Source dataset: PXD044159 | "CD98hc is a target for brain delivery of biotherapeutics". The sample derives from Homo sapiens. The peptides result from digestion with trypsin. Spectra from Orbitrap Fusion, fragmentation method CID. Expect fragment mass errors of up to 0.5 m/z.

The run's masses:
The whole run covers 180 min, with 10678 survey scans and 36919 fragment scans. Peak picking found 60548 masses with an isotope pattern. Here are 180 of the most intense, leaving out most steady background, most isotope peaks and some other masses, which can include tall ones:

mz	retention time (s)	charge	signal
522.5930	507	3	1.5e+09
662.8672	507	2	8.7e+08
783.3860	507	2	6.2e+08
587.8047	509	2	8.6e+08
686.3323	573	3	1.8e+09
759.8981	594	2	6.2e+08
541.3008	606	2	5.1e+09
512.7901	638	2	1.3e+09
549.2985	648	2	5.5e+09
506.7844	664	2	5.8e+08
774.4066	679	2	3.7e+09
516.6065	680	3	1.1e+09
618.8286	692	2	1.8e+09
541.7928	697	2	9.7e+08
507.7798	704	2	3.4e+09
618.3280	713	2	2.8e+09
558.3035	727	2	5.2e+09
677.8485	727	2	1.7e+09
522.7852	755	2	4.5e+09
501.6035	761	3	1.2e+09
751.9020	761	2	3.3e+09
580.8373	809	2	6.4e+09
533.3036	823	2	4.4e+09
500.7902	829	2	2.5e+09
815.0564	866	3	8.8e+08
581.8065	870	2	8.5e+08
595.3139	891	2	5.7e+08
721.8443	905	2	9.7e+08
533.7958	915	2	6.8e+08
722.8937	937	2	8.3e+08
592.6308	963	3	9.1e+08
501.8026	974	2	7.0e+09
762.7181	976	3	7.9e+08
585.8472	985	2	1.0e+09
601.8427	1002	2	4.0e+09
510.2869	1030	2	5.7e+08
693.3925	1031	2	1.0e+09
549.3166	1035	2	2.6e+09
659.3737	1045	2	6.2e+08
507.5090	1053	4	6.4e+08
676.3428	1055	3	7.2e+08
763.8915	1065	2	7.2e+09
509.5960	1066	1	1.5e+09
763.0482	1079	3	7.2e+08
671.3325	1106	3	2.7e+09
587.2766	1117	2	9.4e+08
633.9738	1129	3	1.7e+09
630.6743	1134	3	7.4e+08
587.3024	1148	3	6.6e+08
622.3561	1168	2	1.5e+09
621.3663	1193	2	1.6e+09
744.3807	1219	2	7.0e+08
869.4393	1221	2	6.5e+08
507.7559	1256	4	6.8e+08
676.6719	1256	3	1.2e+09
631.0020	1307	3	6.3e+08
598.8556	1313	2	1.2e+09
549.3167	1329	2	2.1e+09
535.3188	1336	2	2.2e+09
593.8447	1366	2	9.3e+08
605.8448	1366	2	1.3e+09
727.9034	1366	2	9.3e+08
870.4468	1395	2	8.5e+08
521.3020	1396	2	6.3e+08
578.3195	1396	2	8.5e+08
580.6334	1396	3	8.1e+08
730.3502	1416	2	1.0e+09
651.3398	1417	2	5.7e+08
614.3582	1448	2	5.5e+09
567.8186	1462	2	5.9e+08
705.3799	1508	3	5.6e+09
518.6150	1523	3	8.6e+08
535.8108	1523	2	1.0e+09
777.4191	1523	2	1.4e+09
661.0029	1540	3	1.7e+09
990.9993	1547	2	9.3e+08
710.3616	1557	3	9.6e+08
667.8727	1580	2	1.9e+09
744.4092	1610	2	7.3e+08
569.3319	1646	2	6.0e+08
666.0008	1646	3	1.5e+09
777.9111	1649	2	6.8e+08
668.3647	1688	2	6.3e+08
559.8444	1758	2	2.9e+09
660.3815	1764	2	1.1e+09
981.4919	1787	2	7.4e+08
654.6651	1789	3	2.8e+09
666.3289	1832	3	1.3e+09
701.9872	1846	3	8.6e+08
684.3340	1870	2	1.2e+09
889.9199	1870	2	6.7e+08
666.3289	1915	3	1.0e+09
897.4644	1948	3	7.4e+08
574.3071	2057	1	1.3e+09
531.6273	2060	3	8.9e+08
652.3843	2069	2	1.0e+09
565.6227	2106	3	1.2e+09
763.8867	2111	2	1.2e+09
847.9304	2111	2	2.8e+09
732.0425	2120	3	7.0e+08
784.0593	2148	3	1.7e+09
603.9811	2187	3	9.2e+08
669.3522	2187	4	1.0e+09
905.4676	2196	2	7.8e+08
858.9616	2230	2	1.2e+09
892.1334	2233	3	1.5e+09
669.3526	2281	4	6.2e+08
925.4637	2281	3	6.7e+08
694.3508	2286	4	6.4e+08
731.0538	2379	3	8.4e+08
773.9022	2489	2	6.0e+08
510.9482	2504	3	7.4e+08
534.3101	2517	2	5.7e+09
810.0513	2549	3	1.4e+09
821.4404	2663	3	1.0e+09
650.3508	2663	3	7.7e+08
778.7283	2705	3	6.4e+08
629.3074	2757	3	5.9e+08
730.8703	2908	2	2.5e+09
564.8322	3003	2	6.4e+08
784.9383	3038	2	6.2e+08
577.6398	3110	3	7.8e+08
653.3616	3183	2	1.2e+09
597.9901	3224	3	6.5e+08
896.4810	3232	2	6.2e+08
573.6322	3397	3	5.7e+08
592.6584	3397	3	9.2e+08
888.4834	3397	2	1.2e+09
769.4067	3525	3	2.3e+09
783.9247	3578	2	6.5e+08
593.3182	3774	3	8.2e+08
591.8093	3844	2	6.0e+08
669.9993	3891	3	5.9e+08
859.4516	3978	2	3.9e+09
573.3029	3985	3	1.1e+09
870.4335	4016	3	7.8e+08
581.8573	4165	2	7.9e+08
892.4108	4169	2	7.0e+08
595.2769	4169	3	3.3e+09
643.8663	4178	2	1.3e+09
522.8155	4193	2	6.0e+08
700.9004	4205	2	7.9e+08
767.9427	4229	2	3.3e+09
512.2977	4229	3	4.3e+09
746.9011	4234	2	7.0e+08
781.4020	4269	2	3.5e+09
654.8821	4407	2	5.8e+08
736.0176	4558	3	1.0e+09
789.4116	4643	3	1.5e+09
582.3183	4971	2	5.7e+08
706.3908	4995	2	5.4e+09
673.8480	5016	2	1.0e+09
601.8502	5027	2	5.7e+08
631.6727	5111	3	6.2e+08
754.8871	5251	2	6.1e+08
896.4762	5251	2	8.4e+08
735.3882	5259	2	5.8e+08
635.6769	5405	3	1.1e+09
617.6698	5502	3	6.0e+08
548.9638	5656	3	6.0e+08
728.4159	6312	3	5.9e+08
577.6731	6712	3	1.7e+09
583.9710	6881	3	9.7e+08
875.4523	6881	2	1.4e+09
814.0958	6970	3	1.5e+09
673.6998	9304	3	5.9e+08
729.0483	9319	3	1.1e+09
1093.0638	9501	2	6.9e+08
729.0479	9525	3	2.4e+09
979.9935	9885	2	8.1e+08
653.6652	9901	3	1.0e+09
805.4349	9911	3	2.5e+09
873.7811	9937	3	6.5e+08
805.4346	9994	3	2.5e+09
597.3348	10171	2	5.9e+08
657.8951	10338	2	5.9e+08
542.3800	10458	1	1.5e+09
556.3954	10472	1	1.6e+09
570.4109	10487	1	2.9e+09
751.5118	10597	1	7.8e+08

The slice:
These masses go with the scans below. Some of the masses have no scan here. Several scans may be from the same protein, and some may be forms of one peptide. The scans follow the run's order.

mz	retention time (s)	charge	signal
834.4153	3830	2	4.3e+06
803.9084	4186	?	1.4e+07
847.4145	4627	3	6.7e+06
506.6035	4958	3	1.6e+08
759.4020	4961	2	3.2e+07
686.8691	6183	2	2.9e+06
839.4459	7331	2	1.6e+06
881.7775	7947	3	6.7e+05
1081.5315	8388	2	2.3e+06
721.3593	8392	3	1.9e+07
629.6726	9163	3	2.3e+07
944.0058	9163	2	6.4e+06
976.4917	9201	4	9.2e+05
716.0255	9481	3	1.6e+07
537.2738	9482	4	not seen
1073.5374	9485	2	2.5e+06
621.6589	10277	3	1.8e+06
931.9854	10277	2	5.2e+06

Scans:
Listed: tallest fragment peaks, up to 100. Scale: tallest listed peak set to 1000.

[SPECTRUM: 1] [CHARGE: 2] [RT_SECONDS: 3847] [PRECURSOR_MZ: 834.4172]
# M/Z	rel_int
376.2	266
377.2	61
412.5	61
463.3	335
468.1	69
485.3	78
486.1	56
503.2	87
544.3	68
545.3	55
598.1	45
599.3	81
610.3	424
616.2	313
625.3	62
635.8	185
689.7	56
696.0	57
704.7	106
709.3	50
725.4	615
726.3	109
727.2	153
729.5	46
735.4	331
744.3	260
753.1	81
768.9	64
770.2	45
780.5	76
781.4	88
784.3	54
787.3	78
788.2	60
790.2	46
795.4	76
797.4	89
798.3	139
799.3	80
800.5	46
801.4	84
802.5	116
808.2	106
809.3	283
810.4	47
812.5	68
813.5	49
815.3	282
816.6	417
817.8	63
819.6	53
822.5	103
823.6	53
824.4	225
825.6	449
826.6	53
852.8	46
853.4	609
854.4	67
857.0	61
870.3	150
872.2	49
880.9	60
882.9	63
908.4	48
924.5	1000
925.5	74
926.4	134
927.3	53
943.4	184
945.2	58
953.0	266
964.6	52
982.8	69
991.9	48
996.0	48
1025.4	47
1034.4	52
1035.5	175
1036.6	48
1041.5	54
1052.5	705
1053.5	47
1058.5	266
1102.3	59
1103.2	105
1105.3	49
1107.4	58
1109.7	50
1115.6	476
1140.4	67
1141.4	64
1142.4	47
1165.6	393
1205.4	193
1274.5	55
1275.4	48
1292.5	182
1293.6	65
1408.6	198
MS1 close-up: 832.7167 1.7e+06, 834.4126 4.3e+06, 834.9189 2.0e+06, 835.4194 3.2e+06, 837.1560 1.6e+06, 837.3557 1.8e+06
Marked peaks:
376.2 → y1
377.2 → y1 13C
463.3 → y2
503.2 → b4
598.1 → b5-H2O
599.3 → b5-NH3
610.3 → y3
616.2 → b5
725.4 → y4
727.2 → b6-NH3
744.3 → b6
768.9 → y11^2+
787.3 → a7
798.3 → b7-NH3
799.3 → b7-NH3 13C
815.3 → b7
825.6 → parent-H2O^2+
853.4 → y5
854.4 → y5 13C
924.5 → y6
925.5 → y6 13C
926.4 → b8-NH3
927.3 → b8-NH3 13C
943.4 → b8
1034.4 → y7-H2O
1035.5 → y7-NH3
1036.6 → y7-NH3 13C
1052.5 → y7
1053.5 → y7 13C
1058.5 → b9
1165.6 → y8
1205.4 → b10
1274.5 → b11-H2O
1292.5 → b11
1408.6 → y10
Suggested sequence: MQDQLQAQDFSK(+229.16) 0.99

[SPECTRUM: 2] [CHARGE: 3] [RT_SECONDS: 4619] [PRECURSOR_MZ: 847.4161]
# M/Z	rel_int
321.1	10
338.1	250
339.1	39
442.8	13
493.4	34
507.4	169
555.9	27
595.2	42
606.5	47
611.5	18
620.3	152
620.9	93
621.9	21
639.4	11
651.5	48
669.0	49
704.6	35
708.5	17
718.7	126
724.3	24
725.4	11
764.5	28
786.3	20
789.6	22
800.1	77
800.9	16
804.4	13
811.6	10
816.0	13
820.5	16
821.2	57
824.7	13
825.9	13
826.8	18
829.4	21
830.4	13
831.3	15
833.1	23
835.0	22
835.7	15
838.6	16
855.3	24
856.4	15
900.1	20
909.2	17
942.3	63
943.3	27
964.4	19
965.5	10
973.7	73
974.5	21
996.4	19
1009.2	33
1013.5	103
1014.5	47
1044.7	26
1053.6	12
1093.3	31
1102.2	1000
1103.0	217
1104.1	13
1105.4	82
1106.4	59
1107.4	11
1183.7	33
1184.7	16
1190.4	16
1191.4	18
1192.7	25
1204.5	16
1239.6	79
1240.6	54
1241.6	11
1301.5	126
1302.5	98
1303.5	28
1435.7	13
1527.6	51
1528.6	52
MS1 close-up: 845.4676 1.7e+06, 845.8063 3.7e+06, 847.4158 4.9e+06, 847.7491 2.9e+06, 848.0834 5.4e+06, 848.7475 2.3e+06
Marked peaks:
338.1 → y2
507.4 → b8^2+
555.9 → b9^2+
595.2 → y5
620.3 → b10^2+
651.5 → y11^2+
669.0 → b11^2+
718.7 → b12^2+
724.3 → y6
725.4 → y6 13C
764.5 → y13^2+
800.1 → b13^2+
855.3 → y7
856.4 → y7 13C
942.3 → y8
943.3 → y8 13C
973.7 → b16^2+
1009.2 → b17^2+
1013.5 → b8
1014.5 → b8 13C
1044.7 → b18^2+
1102.2 → b19^2+
1105.4 → y9
1106.4 → y9 13C
1183.7 → b20^2+
1204.5 → y10
1239.6 → b10
1240.6 → b10 13C
1301.5 → y11
1302.5 → y11 13C
1527.6 → y13
1528.6 → y13 13C
Suggested sequence: (+229.16)-RGPVSGTEPEPVYSMEAADYR 0.99

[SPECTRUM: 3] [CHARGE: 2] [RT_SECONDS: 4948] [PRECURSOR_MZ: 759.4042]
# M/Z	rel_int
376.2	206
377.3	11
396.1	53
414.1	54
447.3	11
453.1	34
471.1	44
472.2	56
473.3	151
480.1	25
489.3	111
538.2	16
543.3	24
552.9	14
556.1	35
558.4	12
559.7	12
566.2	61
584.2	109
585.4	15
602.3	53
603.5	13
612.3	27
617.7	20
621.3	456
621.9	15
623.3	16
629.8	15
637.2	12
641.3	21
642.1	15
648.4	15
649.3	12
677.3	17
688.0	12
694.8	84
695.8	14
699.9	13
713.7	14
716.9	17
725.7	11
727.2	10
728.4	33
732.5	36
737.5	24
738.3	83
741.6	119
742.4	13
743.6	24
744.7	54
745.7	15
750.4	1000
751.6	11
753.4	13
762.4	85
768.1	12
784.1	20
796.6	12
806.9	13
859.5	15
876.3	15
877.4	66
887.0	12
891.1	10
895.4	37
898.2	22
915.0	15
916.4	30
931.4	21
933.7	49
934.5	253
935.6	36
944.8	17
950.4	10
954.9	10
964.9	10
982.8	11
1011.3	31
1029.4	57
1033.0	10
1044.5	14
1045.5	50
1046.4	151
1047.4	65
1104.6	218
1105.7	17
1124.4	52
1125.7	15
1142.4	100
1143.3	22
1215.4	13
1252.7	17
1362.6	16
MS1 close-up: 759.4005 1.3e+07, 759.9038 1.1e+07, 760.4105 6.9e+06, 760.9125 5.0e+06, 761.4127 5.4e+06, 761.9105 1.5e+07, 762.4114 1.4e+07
Marked peaks:
376.2 → y1
377.3 → y1 13C
396.1 → b3-H2O
414.1 → b3
453.1 → b4-H2O
471.1 → b4
472.2 → y2-NH3
489.3 → y2
566.2 → b5-H2O
584.2 → b5
602.3 → y3
603.5 → y3 13C
612.3 → y9-H2O^2+
621.3 → y9^2+
641.3 → b6
694.8 → y10^2+
738.3 → b7-H2O
750.4 → parent-H2O^2+
762.4 → y4
877.4 → y5
898.2 → b8-H2O
934.5 → y6
935.6 → y6 13C
1011.3 → b9-H2O
1029.4 → b9
1104.6 → y8
1105.7 → y8 13C
1124.4 → b10-H2O
1142.4 → b10
1143.3 → b10 13C
Suggested sequence: EFHGLGDC(+57.02)IIK(+229.16) 0.99

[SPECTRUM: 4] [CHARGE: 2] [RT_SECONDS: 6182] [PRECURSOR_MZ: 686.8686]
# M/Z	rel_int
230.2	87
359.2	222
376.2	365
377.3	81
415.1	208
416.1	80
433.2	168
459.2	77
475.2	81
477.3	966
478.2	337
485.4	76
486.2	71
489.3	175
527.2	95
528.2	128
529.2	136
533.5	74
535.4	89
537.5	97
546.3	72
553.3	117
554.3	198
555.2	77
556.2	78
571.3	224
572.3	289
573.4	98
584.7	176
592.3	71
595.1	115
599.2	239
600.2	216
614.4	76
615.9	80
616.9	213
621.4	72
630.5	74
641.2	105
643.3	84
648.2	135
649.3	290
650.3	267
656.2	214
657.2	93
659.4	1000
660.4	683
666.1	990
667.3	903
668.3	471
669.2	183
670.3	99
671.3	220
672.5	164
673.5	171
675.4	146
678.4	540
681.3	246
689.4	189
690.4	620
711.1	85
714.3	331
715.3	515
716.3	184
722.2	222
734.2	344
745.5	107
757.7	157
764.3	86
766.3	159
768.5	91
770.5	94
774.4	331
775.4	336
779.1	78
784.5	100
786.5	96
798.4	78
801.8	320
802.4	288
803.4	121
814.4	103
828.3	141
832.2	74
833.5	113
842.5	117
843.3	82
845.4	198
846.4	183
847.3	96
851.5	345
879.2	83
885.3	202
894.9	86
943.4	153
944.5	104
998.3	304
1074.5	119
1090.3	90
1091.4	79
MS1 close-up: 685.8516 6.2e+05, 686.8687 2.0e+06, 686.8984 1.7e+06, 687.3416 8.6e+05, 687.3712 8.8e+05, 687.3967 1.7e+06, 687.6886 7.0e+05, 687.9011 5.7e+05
Marked peaks:
376.2 → y1
377.3 → y1 13C
415.1 → b3
416.1 → b3 13C
433.2 → y2
528.2 → b4
537.5 → y8^2+
599.2 → b5
621.4 → y9-H2O^2+
630.5 → y9^2+
659.4 → y4
714.3 → b6
774.4 → y5
845.4 → y6
Suggested sequence: IWDLADPEGK(+229.16) 0.99

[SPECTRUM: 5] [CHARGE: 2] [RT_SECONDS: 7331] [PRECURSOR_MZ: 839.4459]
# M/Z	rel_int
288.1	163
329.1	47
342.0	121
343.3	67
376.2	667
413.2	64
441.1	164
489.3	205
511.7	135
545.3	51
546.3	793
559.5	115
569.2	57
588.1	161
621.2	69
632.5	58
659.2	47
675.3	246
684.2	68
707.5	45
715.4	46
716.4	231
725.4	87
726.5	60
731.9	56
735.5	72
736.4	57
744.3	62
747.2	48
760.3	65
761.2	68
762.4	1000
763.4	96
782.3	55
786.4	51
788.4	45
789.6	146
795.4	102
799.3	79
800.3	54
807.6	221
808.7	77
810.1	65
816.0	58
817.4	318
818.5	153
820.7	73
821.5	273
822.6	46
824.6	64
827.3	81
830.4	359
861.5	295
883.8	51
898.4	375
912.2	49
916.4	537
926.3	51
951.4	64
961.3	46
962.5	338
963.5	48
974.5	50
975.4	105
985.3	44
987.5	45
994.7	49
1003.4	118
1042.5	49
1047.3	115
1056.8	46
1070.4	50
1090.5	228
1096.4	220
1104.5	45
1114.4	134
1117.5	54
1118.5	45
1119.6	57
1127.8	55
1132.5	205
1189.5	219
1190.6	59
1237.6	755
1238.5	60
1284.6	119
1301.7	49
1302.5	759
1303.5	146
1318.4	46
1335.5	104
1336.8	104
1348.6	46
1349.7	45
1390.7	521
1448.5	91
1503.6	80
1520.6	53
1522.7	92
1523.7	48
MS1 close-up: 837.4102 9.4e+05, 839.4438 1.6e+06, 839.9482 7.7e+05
Marked peaks:
342.0 → b3
376.2 → y1
413.2 → a4
441.1 → b4
489.3 → y2
546.3 → y3
588.1 → b5
675.3 → y4
716.4 → b6
744.3 → y5-H2O
762.4 → y5
763.4 → y5 13C
799.3 → b7-H2O
817.4 → b7
818.5 → b7 13C
830.4 → parent-H2O^2+
861.5 → y6
898.4 → b8-H2O
916.4 → b8
962.5 → y7
963.5 → y7 13C
975.4 → a9
985.3 → b9-H2O
1003.4 → b9
1090.5 → y8
1104.5 → a10
1114.4 → b10-H2O
1132.5 → b10
1189.5 → b11
1190.6 → b11 13C
1237.6 → y9
1238.5 → y9 13C
1284.6 → b12-H2O
1302.5 → b12
1303.5 → b12 13C
1336.8 → y10
Suggested sequence: DPEVFQTVSEGLK(+229.16) 0.99

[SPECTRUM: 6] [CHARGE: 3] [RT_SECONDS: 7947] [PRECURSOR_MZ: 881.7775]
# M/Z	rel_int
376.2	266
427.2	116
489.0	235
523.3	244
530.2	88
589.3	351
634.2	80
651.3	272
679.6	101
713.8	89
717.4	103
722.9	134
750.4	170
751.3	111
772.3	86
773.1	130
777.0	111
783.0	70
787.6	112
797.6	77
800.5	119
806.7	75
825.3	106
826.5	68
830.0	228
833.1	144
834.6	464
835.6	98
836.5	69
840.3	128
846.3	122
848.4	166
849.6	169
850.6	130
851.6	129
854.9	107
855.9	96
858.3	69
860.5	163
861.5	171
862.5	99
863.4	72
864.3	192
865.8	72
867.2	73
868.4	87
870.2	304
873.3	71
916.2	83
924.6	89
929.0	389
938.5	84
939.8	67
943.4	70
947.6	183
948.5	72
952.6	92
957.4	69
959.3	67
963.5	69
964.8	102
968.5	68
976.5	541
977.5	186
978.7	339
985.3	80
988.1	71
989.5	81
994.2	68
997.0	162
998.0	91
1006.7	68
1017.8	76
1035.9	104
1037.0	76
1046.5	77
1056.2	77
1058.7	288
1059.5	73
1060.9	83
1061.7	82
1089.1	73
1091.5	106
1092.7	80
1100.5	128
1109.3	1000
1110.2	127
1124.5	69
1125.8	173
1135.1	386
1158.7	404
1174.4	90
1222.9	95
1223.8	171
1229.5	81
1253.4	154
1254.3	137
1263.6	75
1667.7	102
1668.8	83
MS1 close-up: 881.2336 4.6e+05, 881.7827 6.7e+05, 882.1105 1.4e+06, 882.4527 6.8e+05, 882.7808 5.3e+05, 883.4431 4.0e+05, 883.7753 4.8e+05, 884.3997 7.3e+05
Marked peaks:
376.2 → y1
427.2 → b4
523.3 → y2
651.3 → y3
722.9 → y10^2+
750.4 → y4
772.3 → y11^2+
777.0 → b14^2+
825.3 → b15-H2O^2+
830.0 → y12^2+
834.6 → b15^2+
861.5 → y5-H2O
862.5 → y5-H2O 13C
868.4 → b8-H2O
929.0 → y14^2+
938.5 → b17-H2O^2+
947.6 → b17^2+
976.5 → y6
977.5 → y6 13C
978.7 → y15^2+
988.1 → b18-H2O^2+
997.0 → b18^2+
1058.7 → y16^2+
1060.9 → b19^2+
1091.5 → y7
1092.7 → y7 13C
1100.5 → b10
1109.3 → y17^2+
1158.7 → y18^2+
1222.9 → y19^2+
1667.7 → b15
1668.8 → b15 13C
Suggested sequence: TPEVTC(+57.02)VVVDVSHEDPEVQFK(+229.16) 0.99

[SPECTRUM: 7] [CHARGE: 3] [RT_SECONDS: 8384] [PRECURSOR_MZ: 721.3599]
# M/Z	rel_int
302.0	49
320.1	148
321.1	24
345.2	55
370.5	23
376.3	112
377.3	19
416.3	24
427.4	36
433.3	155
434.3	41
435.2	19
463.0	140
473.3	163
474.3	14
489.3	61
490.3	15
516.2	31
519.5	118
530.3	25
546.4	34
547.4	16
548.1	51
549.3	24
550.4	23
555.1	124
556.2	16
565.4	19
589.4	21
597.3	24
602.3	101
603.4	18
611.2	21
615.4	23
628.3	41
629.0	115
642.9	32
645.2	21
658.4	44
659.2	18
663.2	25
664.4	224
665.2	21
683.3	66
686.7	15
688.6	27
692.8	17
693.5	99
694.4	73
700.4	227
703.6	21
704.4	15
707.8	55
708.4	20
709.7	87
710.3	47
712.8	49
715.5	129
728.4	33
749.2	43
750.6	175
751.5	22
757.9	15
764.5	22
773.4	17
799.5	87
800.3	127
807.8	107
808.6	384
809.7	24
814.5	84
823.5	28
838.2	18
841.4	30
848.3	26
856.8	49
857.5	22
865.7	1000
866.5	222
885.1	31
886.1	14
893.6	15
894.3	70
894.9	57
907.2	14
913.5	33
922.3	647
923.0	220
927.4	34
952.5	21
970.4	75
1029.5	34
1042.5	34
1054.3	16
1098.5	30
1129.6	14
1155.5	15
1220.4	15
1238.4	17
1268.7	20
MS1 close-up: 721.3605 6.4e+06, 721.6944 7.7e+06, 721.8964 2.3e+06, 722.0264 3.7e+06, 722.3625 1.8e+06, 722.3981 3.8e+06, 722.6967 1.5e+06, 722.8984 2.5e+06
Marked peaks:
320.1 → b3
376.3 → y1
377.3 → y1 13C
433.3 → b4
434.3 → b4 13C
463.0 → y6^2+
489.3 → y2
490.3 → y2 13C
519.5 → y7^2+
530.3 → b5-H2O
548.1 → b5
549.3 → b5 13C
555.1 → y8^2+
602.3 → y3
603.4 → y3 13C
645.2 → b6-H2O
663.2 → b6
664.4 → y15^3+
715.5 → parent-H2O^3+
750.6 → y11^2+
807.8 → y12^2+
865.7 → y13^2+
922.3 → y14^2+
Suggested sequence: DGM(+15.99)LDDDEFALANHLIK(+229.16) 0.99

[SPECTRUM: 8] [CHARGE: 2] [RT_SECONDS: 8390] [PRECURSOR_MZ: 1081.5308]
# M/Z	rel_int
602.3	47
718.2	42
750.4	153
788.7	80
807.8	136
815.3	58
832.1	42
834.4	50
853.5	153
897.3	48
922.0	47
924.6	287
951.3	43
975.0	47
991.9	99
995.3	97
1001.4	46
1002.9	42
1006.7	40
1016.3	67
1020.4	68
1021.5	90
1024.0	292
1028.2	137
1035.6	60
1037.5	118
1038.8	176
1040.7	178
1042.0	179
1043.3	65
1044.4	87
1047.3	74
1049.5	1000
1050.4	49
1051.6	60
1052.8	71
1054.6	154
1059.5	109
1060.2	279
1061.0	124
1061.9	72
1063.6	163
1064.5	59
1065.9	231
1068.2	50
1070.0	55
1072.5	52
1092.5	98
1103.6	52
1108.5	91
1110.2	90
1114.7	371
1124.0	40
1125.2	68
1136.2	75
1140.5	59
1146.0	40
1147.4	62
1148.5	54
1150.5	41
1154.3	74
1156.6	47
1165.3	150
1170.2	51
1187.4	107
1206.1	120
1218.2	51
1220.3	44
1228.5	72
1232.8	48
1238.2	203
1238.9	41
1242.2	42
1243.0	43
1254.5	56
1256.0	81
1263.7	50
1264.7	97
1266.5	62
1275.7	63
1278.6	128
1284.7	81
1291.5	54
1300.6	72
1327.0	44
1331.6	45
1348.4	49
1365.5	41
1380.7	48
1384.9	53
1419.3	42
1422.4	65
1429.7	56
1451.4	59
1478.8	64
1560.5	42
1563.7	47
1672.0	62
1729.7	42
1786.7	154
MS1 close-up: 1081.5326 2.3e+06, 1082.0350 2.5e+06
Same neutral mass as scan 7, at another charge and at about the same time. Shared peaks include that scan's y3, y11^2+ and y12^2+.
Marked peaks:
602.3 → y3
750.4 → y11^2+
807.8 → y12^2+
853.5 → y5
924.6 → y6
995.3 → y15^2+
1024.0 → y16^2+
1037.5 → y7
1108.5 → y8
1125.2 → b10
1220.3 → b11-H2O
1238.2 → b11
1291.5 → b12-H2O
1384.9 → y10
1560.5 → b14
1729.7 → y13
1786.7 → b16
Suggested sequence: DGM(+15.99)LDDDEFALANHLIK(+229.16) 0.99

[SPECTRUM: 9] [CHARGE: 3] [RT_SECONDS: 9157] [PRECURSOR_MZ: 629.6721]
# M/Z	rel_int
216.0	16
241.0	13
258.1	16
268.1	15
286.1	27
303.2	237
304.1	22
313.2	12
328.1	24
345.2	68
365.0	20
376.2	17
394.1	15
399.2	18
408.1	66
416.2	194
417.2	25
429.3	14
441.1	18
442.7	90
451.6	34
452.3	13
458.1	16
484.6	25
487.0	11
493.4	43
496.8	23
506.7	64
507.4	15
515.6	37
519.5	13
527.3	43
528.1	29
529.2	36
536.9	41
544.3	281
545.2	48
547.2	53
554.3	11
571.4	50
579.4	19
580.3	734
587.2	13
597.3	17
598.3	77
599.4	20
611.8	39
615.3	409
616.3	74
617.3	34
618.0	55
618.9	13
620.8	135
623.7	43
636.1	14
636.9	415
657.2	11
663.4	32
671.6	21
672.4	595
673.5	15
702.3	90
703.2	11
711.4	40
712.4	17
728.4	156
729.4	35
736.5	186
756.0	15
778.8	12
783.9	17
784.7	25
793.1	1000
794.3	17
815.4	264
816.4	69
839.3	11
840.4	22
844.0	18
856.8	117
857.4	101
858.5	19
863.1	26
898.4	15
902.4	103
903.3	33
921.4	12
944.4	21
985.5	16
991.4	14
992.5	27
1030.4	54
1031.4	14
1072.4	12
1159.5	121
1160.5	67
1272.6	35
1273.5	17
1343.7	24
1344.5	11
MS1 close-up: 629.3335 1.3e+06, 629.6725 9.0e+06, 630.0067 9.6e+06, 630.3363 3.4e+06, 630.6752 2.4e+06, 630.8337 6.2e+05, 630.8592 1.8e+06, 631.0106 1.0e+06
Marked peaks:
286.1 → y2-NH3
303.2 → y2
416.2 → y3
417.2 → y3 13C
493.4 → y8^2+
527.3 → y4-NH3
536.9 → y9^2+
544.3 → y4
545.2 → y4 13C
580.3 → b8^2+
598.3 → y5-NH3
599.4 → y5-NH3 13C
615.3 → y5
616.3 → y5 13C
636.9 → b9^2+
663.4 → b10-H2O^2+
672.4 → b10^2+
702.3 → b4
703.2 → b4 13C
711.4 → y6-NH3
712.4 → y6-NH3 13C
728.4 → y6
729.4 → y6 13C
736.5 → b11^2+
793.1 → b12^2+
815.4 → b5
816.4 → b5 13C
840.4 → y7-NH3
856.8 → b13^2+
857.4 → y7
858.5 → y7 13C
902.4 → b6
903.3 → b6 13C
985.5 → y8
1030.4 → b7
1031.4 → b7 13C
1159.5 → b8
1160.5 → b8 13C
1272.6 → b9
1273.5 → b9 13C
1343.7 → b10
Suggested sequence: (+229.16)-ELDDISQEIAQLQR 0.99

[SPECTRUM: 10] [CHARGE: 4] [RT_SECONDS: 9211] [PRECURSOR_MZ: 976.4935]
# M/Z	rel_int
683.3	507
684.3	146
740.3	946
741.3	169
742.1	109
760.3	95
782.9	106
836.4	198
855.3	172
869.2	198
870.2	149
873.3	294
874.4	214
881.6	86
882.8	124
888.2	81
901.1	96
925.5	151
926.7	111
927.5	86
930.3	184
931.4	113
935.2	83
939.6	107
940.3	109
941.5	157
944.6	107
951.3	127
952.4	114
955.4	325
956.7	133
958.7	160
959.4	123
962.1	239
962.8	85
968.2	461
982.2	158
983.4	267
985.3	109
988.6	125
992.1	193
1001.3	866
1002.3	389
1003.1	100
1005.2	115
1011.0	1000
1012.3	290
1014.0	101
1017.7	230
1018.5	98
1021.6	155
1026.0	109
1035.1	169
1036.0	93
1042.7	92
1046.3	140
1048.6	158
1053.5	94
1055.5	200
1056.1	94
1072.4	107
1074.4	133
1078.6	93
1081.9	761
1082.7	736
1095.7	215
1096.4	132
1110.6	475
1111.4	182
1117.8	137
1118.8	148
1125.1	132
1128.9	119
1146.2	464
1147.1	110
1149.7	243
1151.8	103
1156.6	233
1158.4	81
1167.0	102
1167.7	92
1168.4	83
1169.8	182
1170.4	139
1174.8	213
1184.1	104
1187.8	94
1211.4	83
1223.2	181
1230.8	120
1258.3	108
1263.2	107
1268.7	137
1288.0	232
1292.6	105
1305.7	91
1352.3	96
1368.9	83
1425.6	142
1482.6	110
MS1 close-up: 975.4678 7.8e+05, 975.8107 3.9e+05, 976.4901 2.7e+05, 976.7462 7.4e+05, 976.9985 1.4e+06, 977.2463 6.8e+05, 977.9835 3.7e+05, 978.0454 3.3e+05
Marked peaks:
683.3 → y7
684.3 → y7 13C
740.3 → y8
741.3 → y8 13C
760.3 → b7
855.3 → b8-H2O
873.3 → b8
930.3 → b9
931.4 → b9 13C
968.2 → y27^3+
983.4 → b10-H2O
1001.3 → b10
1002.3 → b10 13C
1011.0 → y29^3+
1053.5 → y11
1125.1 → y20^2+
1268.7 → y23^2+
1425.6 → b26^2+
Suggested sequence: EEETEAAIGAPPTATEGPETK(+229.16)PVLMALAEGPGAEGPR 0.99

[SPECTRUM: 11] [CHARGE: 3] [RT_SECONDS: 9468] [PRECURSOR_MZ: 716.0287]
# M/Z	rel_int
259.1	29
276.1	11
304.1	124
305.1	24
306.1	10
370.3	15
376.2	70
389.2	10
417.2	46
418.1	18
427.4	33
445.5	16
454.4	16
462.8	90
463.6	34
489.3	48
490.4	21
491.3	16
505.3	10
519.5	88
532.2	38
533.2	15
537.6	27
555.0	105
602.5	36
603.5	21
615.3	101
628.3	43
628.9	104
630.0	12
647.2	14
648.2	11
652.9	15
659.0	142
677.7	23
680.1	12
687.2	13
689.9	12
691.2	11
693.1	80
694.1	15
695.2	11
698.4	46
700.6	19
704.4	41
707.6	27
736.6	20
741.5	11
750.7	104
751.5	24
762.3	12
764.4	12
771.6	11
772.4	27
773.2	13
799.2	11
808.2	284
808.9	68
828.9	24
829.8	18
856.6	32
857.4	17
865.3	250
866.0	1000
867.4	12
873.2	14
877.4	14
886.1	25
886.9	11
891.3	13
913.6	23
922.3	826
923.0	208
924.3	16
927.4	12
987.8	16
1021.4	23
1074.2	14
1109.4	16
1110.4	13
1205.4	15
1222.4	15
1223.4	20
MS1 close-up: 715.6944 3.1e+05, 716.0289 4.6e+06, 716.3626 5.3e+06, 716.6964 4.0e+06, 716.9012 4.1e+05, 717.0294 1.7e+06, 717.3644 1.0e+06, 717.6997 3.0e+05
Relative to scan 8, this peptide measures about 15.98 Da lighter. The peaks in common include that scan's y3, y11^2+ and y12^2+.
Marked peaks:
304.1 → b3
376.2 → y1
417.2 → b4
418.1 → b4 13C
427.4 → y5^2+
462.8 → y6^2+
489.3 → y2
490.4 → y2 13C
519.5 → y7^2+ or b9^2+
532.2 → b5
533.2 → b5 13C
555.0 → y8^2+ or b10^2+
602.5 → y3
615.3 → y14^3+
628.3 → y9^2+
659.0 → y15^3+
693.1 → y10^2+
704.4 → b13^2+
750.7 → y11^2+
808.2 → y12^2+
856.6 → y13-H2O^2+
865.3 → y13^2+
886.1 → b16^2+
922.3 → y14^2+
Suggested sequence: DGMLDDDEFALANHLIK(+229.16) 0.99

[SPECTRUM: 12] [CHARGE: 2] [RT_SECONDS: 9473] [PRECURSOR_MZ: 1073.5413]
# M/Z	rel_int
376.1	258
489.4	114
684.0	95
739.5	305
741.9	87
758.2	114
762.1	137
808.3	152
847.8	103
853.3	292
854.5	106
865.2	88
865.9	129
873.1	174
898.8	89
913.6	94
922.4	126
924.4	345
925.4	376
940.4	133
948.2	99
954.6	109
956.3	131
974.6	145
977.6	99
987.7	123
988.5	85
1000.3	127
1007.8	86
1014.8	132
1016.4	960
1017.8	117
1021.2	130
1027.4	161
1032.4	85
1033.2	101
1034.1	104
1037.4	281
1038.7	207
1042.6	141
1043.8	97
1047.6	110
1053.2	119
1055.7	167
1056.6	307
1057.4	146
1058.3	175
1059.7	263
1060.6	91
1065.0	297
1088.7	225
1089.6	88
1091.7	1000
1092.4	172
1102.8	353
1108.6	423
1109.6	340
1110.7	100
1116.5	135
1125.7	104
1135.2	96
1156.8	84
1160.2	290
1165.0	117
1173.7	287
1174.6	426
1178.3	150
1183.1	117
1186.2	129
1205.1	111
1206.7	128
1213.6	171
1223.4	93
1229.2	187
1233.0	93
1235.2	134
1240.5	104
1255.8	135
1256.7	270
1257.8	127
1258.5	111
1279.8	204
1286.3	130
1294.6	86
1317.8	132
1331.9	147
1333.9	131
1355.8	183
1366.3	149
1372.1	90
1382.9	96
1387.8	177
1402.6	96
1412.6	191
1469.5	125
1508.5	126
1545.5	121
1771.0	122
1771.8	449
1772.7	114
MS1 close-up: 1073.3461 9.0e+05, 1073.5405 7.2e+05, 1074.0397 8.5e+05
Relative to scan 8, the neutral mass is about 15.98 Da lighter. Shared peaks include scan 8's y5, y6, y7 and y8. Moved by the same mass, divided by the ion's charge: that scan's y16^2+ to 1016.4.
Marked peaks:
376.1 → y1
489.4 → y2
739.5 → y4
762.1 → b7
853.3 → y5
873.1 → b8-H2O
924.4 → y6
1016.4 → y16^2+
1037.4 → y7
1108.6 → y8
1109.6 → y8 13C
1255.8 → y9
Suggested sequence: DGMLDDDEFALANHLIK(+229.16) 0.99

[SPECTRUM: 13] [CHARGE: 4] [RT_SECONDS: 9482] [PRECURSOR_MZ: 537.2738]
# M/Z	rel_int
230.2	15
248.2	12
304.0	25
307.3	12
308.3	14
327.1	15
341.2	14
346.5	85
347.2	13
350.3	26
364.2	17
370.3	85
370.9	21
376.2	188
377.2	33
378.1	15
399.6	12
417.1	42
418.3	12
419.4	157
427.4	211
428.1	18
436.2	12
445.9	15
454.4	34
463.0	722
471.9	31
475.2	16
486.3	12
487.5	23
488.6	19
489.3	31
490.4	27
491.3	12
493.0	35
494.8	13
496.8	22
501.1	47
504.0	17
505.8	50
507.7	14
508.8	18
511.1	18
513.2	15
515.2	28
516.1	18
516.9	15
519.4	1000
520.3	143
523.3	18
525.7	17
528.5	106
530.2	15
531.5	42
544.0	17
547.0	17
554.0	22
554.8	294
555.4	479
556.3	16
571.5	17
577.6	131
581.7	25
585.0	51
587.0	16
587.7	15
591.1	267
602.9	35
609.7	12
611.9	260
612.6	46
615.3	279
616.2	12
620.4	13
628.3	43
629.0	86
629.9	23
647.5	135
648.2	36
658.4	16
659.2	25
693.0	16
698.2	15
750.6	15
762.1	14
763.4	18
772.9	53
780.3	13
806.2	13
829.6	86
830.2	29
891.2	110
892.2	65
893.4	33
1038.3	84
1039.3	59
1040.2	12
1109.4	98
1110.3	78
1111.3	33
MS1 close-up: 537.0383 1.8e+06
The same neutral mass as scan 11, at another charge and at about the same time. Recurring here: that scan's b3, b4, y1, y2, y5^2+, y6^2+, y9^2+ and y14^3+.
Marked peaks:
304.0 → b3
370.3 → y4^2+ or y8^3+
376.2 → y1
377.2 → y1 13C
417.1 → b4
418.3 → b4 13C
419.4 → y9^3+
427.4 → y5^2+
463.0 → y6^2+
489.3 → y2
519.4 → y7^2+ or b9^2+
554.8 → y8^2+
577.6 → y13^3+
602.9 → b11-H2O^2+
611.9 → b11^2+
615.3 → y14^3+
628.3 → y9^2+
647.5 → b12^2+
772.9 → b14^2+
829.6 → b15^2+
891.2 → b8
892.2 → b8 13C
1038.3 → b9
1039.3 → b9 13C
1109.4 → b10
1110.3 → b10 13C
Suggested sequence: DGMLDDDEFALANHLIK(+229.16) 0.99

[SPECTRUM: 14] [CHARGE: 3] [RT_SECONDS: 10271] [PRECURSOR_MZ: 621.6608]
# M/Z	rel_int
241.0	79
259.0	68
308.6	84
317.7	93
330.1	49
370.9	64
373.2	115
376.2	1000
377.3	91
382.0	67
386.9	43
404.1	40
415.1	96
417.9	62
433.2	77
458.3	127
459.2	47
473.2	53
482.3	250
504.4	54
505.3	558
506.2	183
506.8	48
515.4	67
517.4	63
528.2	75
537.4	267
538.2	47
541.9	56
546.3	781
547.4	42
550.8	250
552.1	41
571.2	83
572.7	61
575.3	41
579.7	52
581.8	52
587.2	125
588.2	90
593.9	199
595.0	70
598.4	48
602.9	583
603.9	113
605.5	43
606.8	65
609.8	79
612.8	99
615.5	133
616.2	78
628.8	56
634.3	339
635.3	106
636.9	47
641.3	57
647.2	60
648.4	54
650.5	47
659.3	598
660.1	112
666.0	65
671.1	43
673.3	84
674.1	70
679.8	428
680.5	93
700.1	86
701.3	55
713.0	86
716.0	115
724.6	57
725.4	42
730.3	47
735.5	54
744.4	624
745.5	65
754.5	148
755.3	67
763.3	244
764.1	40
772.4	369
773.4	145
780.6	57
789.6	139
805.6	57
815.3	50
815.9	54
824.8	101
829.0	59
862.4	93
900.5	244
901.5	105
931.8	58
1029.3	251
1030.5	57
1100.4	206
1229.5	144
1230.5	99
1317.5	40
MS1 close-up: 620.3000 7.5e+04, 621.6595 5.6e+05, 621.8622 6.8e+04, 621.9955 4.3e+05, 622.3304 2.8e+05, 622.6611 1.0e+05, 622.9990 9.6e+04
Marked peaks:
317.7 → y3^2+
376.2 → y1
377.3 → y1 13C
415.1 → b4
482.3 → y6^2+
505.3 → y2
506.2 → y2 13C
528.2 → b5-H2O
537.4 → y7-H2O^2+
546.3 → b5 or y7^2+
550.8 → b10^2+
593.9 → y8-H2O^2+
602.9 → y8^2+
634.3 → y3
635.3 → y3 13C
641.3 → b6-H2O
659.3 → b6 or y9^2+
679.8 → b12^2+
716.0 → y10-H2O^2+
744.4 → b13^2+
763.3 → y4
772.4 → b7
773.4 → b7 13C
789.6 → y11^2+
824.8 → y12^2+
900.5 → b8
901.5 → b8 13C
1100.4 → b10
1229.5 → b11
1230.5 → b11 13C
Suggested sequence: TLAEMLLQEAEEEK(+229.16) 0.99

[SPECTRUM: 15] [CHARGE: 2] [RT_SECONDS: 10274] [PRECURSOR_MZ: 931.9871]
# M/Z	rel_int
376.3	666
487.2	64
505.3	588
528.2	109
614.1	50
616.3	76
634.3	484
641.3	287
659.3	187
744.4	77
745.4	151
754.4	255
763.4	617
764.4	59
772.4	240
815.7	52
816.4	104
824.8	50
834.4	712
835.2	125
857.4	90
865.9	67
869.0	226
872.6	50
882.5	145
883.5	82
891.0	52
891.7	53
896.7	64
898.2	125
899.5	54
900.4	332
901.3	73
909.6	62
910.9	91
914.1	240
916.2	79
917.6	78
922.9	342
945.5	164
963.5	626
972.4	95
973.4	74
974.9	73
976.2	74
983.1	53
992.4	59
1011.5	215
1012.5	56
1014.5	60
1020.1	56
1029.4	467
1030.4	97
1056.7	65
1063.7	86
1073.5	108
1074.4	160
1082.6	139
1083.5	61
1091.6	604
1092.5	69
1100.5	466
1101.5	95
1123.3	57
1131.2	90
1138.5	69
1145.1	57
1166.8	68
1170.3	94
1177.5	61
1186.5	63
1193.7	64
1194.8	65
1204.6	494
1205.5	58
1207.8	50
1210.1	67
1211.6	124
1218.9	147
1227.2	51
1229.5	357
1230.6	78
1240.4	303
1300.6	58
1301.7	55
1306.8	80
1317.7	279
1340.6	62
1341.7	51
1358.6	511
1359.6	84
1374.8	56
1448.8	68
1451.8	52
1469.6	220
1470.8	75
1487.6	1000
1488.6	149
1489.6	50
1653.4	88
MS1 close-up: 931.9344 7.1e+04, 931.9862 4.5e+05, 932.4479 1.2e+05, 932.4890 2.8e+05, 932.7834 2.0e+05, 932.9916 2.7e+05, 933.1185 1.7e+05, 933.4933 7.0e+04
Same neutral mass as scan 14, at another charge and at about the same time. The peaks in common include scan 14's b7, b8, b10, b11, y1, y2, y3 and y4.
Marked peaks:
376.3 → y1
505.3 → y2
528.2 → b5-H2O
616.3 → y3-H2O
634.3 → y3
641.3 → b6-H2O
659.3 → b6
744.4 → a7
745.4 → y4-H2O
754.4 → b7-H2O
763.4 → y4
764.4 → y4 13C
772.4 → b7
816.4 → y5-H2O
834.4 → y5
835.2 → y5 13C
882.5 → b8-H2O
883.5 → b8-H2O 13C
900.4 → b8
901.3 → b8 13C
922.9 → parent-H2O^2+
945.5 → y6-H2O
963.5 → y6
1011.5 → b9-H2O
1029.4 → b9
1030.4 → b9 13C
1073.5 → y7-H2O
1074.4 → y7-NH3
1082.6 → b10-H2O
1091.6 → y7
1092.5 → y7 13C
1100.5 → b10
1101.5 → b10 13C
1186.5 → y8-H2O
1204.6 → y8
1205.5 → y8 13C
1211.6 → b11-H2O
1229.5 → b11
1230.6 → b11 13C
1300.6 → y9-NH3
1301.7 → y9-NH3 13C
1317.7 → y9
1340.6 → b12-H2O
1341.7 → b12-H2O 13C
1358.6 → b12
1359.6 → b12 13C
1448.8 → y10
1469.6 → b13-H2O
1470.8 → b13-H2O 13C
1487.6 → b13
1488.6 → b13 13C
Suggested sequence: TLAEMLLQEAEEEK(+229.16) 0.99

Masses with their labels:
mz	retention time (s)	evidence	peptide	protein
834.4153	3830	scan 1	MQDQLQAQDFSK(+229.16)	EHD3
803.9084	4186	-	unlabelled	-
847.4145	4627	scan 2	(+229.16)-RGPVSGTEPEPVYSMEAADYR	CTTN
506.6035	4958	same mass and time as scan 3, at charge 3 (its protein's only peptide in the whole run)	EFHGLGDC(+57.02)IIK(+229.16)	SLC25A4 (rests on one peptide)
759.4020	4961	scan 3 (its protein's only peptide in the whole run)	EFHGLGDC(+57.02)IIK(+229.16)	SLC25A4 (rests on one peptide)
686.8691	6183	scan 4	IWDLADPEGK(+229.16)	EPS15L1
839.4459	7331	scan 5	DPEVFQTVSEGLK(+229.16)	EHD3
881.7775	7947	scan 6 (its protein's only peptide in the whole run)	TPEVTC(+57.02)VVVDVSHEDPEVQFK(+229.16)	IGHG3 (rests on one peptide)
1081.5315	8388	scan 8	DGM(+15.99)LDDDEFALANHLIK(+229.16)	EHD3
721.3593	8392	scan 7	DGM(+15.99)LDDDEFALANHLIK(+229.16)	EHD3
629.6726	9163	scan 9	(+229.16)-ELDDISQEIAQLQR	EPS15L1
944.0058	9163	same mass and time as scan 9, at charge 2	(+229.16)-ELDDISQEIAQLQR	EPS15L1
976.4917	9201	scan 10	EEETEAAIGAPPTATEGPETK(+229.16)PVLMALAEGPGAEGPR	TRIM28
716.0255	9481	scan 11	DGMLDDDEFALANHLIK(+229.16)	EHD3
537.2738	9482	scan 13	DGMLDDDEFALANHLIK(+229.16)	EHD3
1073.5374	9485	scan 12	DGMLDDDEFALANHLIK(+229.16)	EHD3
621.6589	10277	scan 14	TLAEMLLQEAEEEK(+229.16)	OLFML1
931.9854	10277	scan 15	TLAEMLLQEAEEEK(+229.16)	OLFML1

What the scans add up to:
- Scans 1, 5, 7, 8, 11, 12 and 13: 3 peptides of EH domain-containing protein 3 (EHD3, Q9NZN3). These scans cover residues 14-26, 359-370 and 493-509 of its 535 residues.
- Scans 4 and 9: 2 peptides of Epidermal growth factor receptor substrate 15-like 1 (EPS15L1, Q9UBC2). These scans cover residues 56-65 and 385-398 of its 864 residues.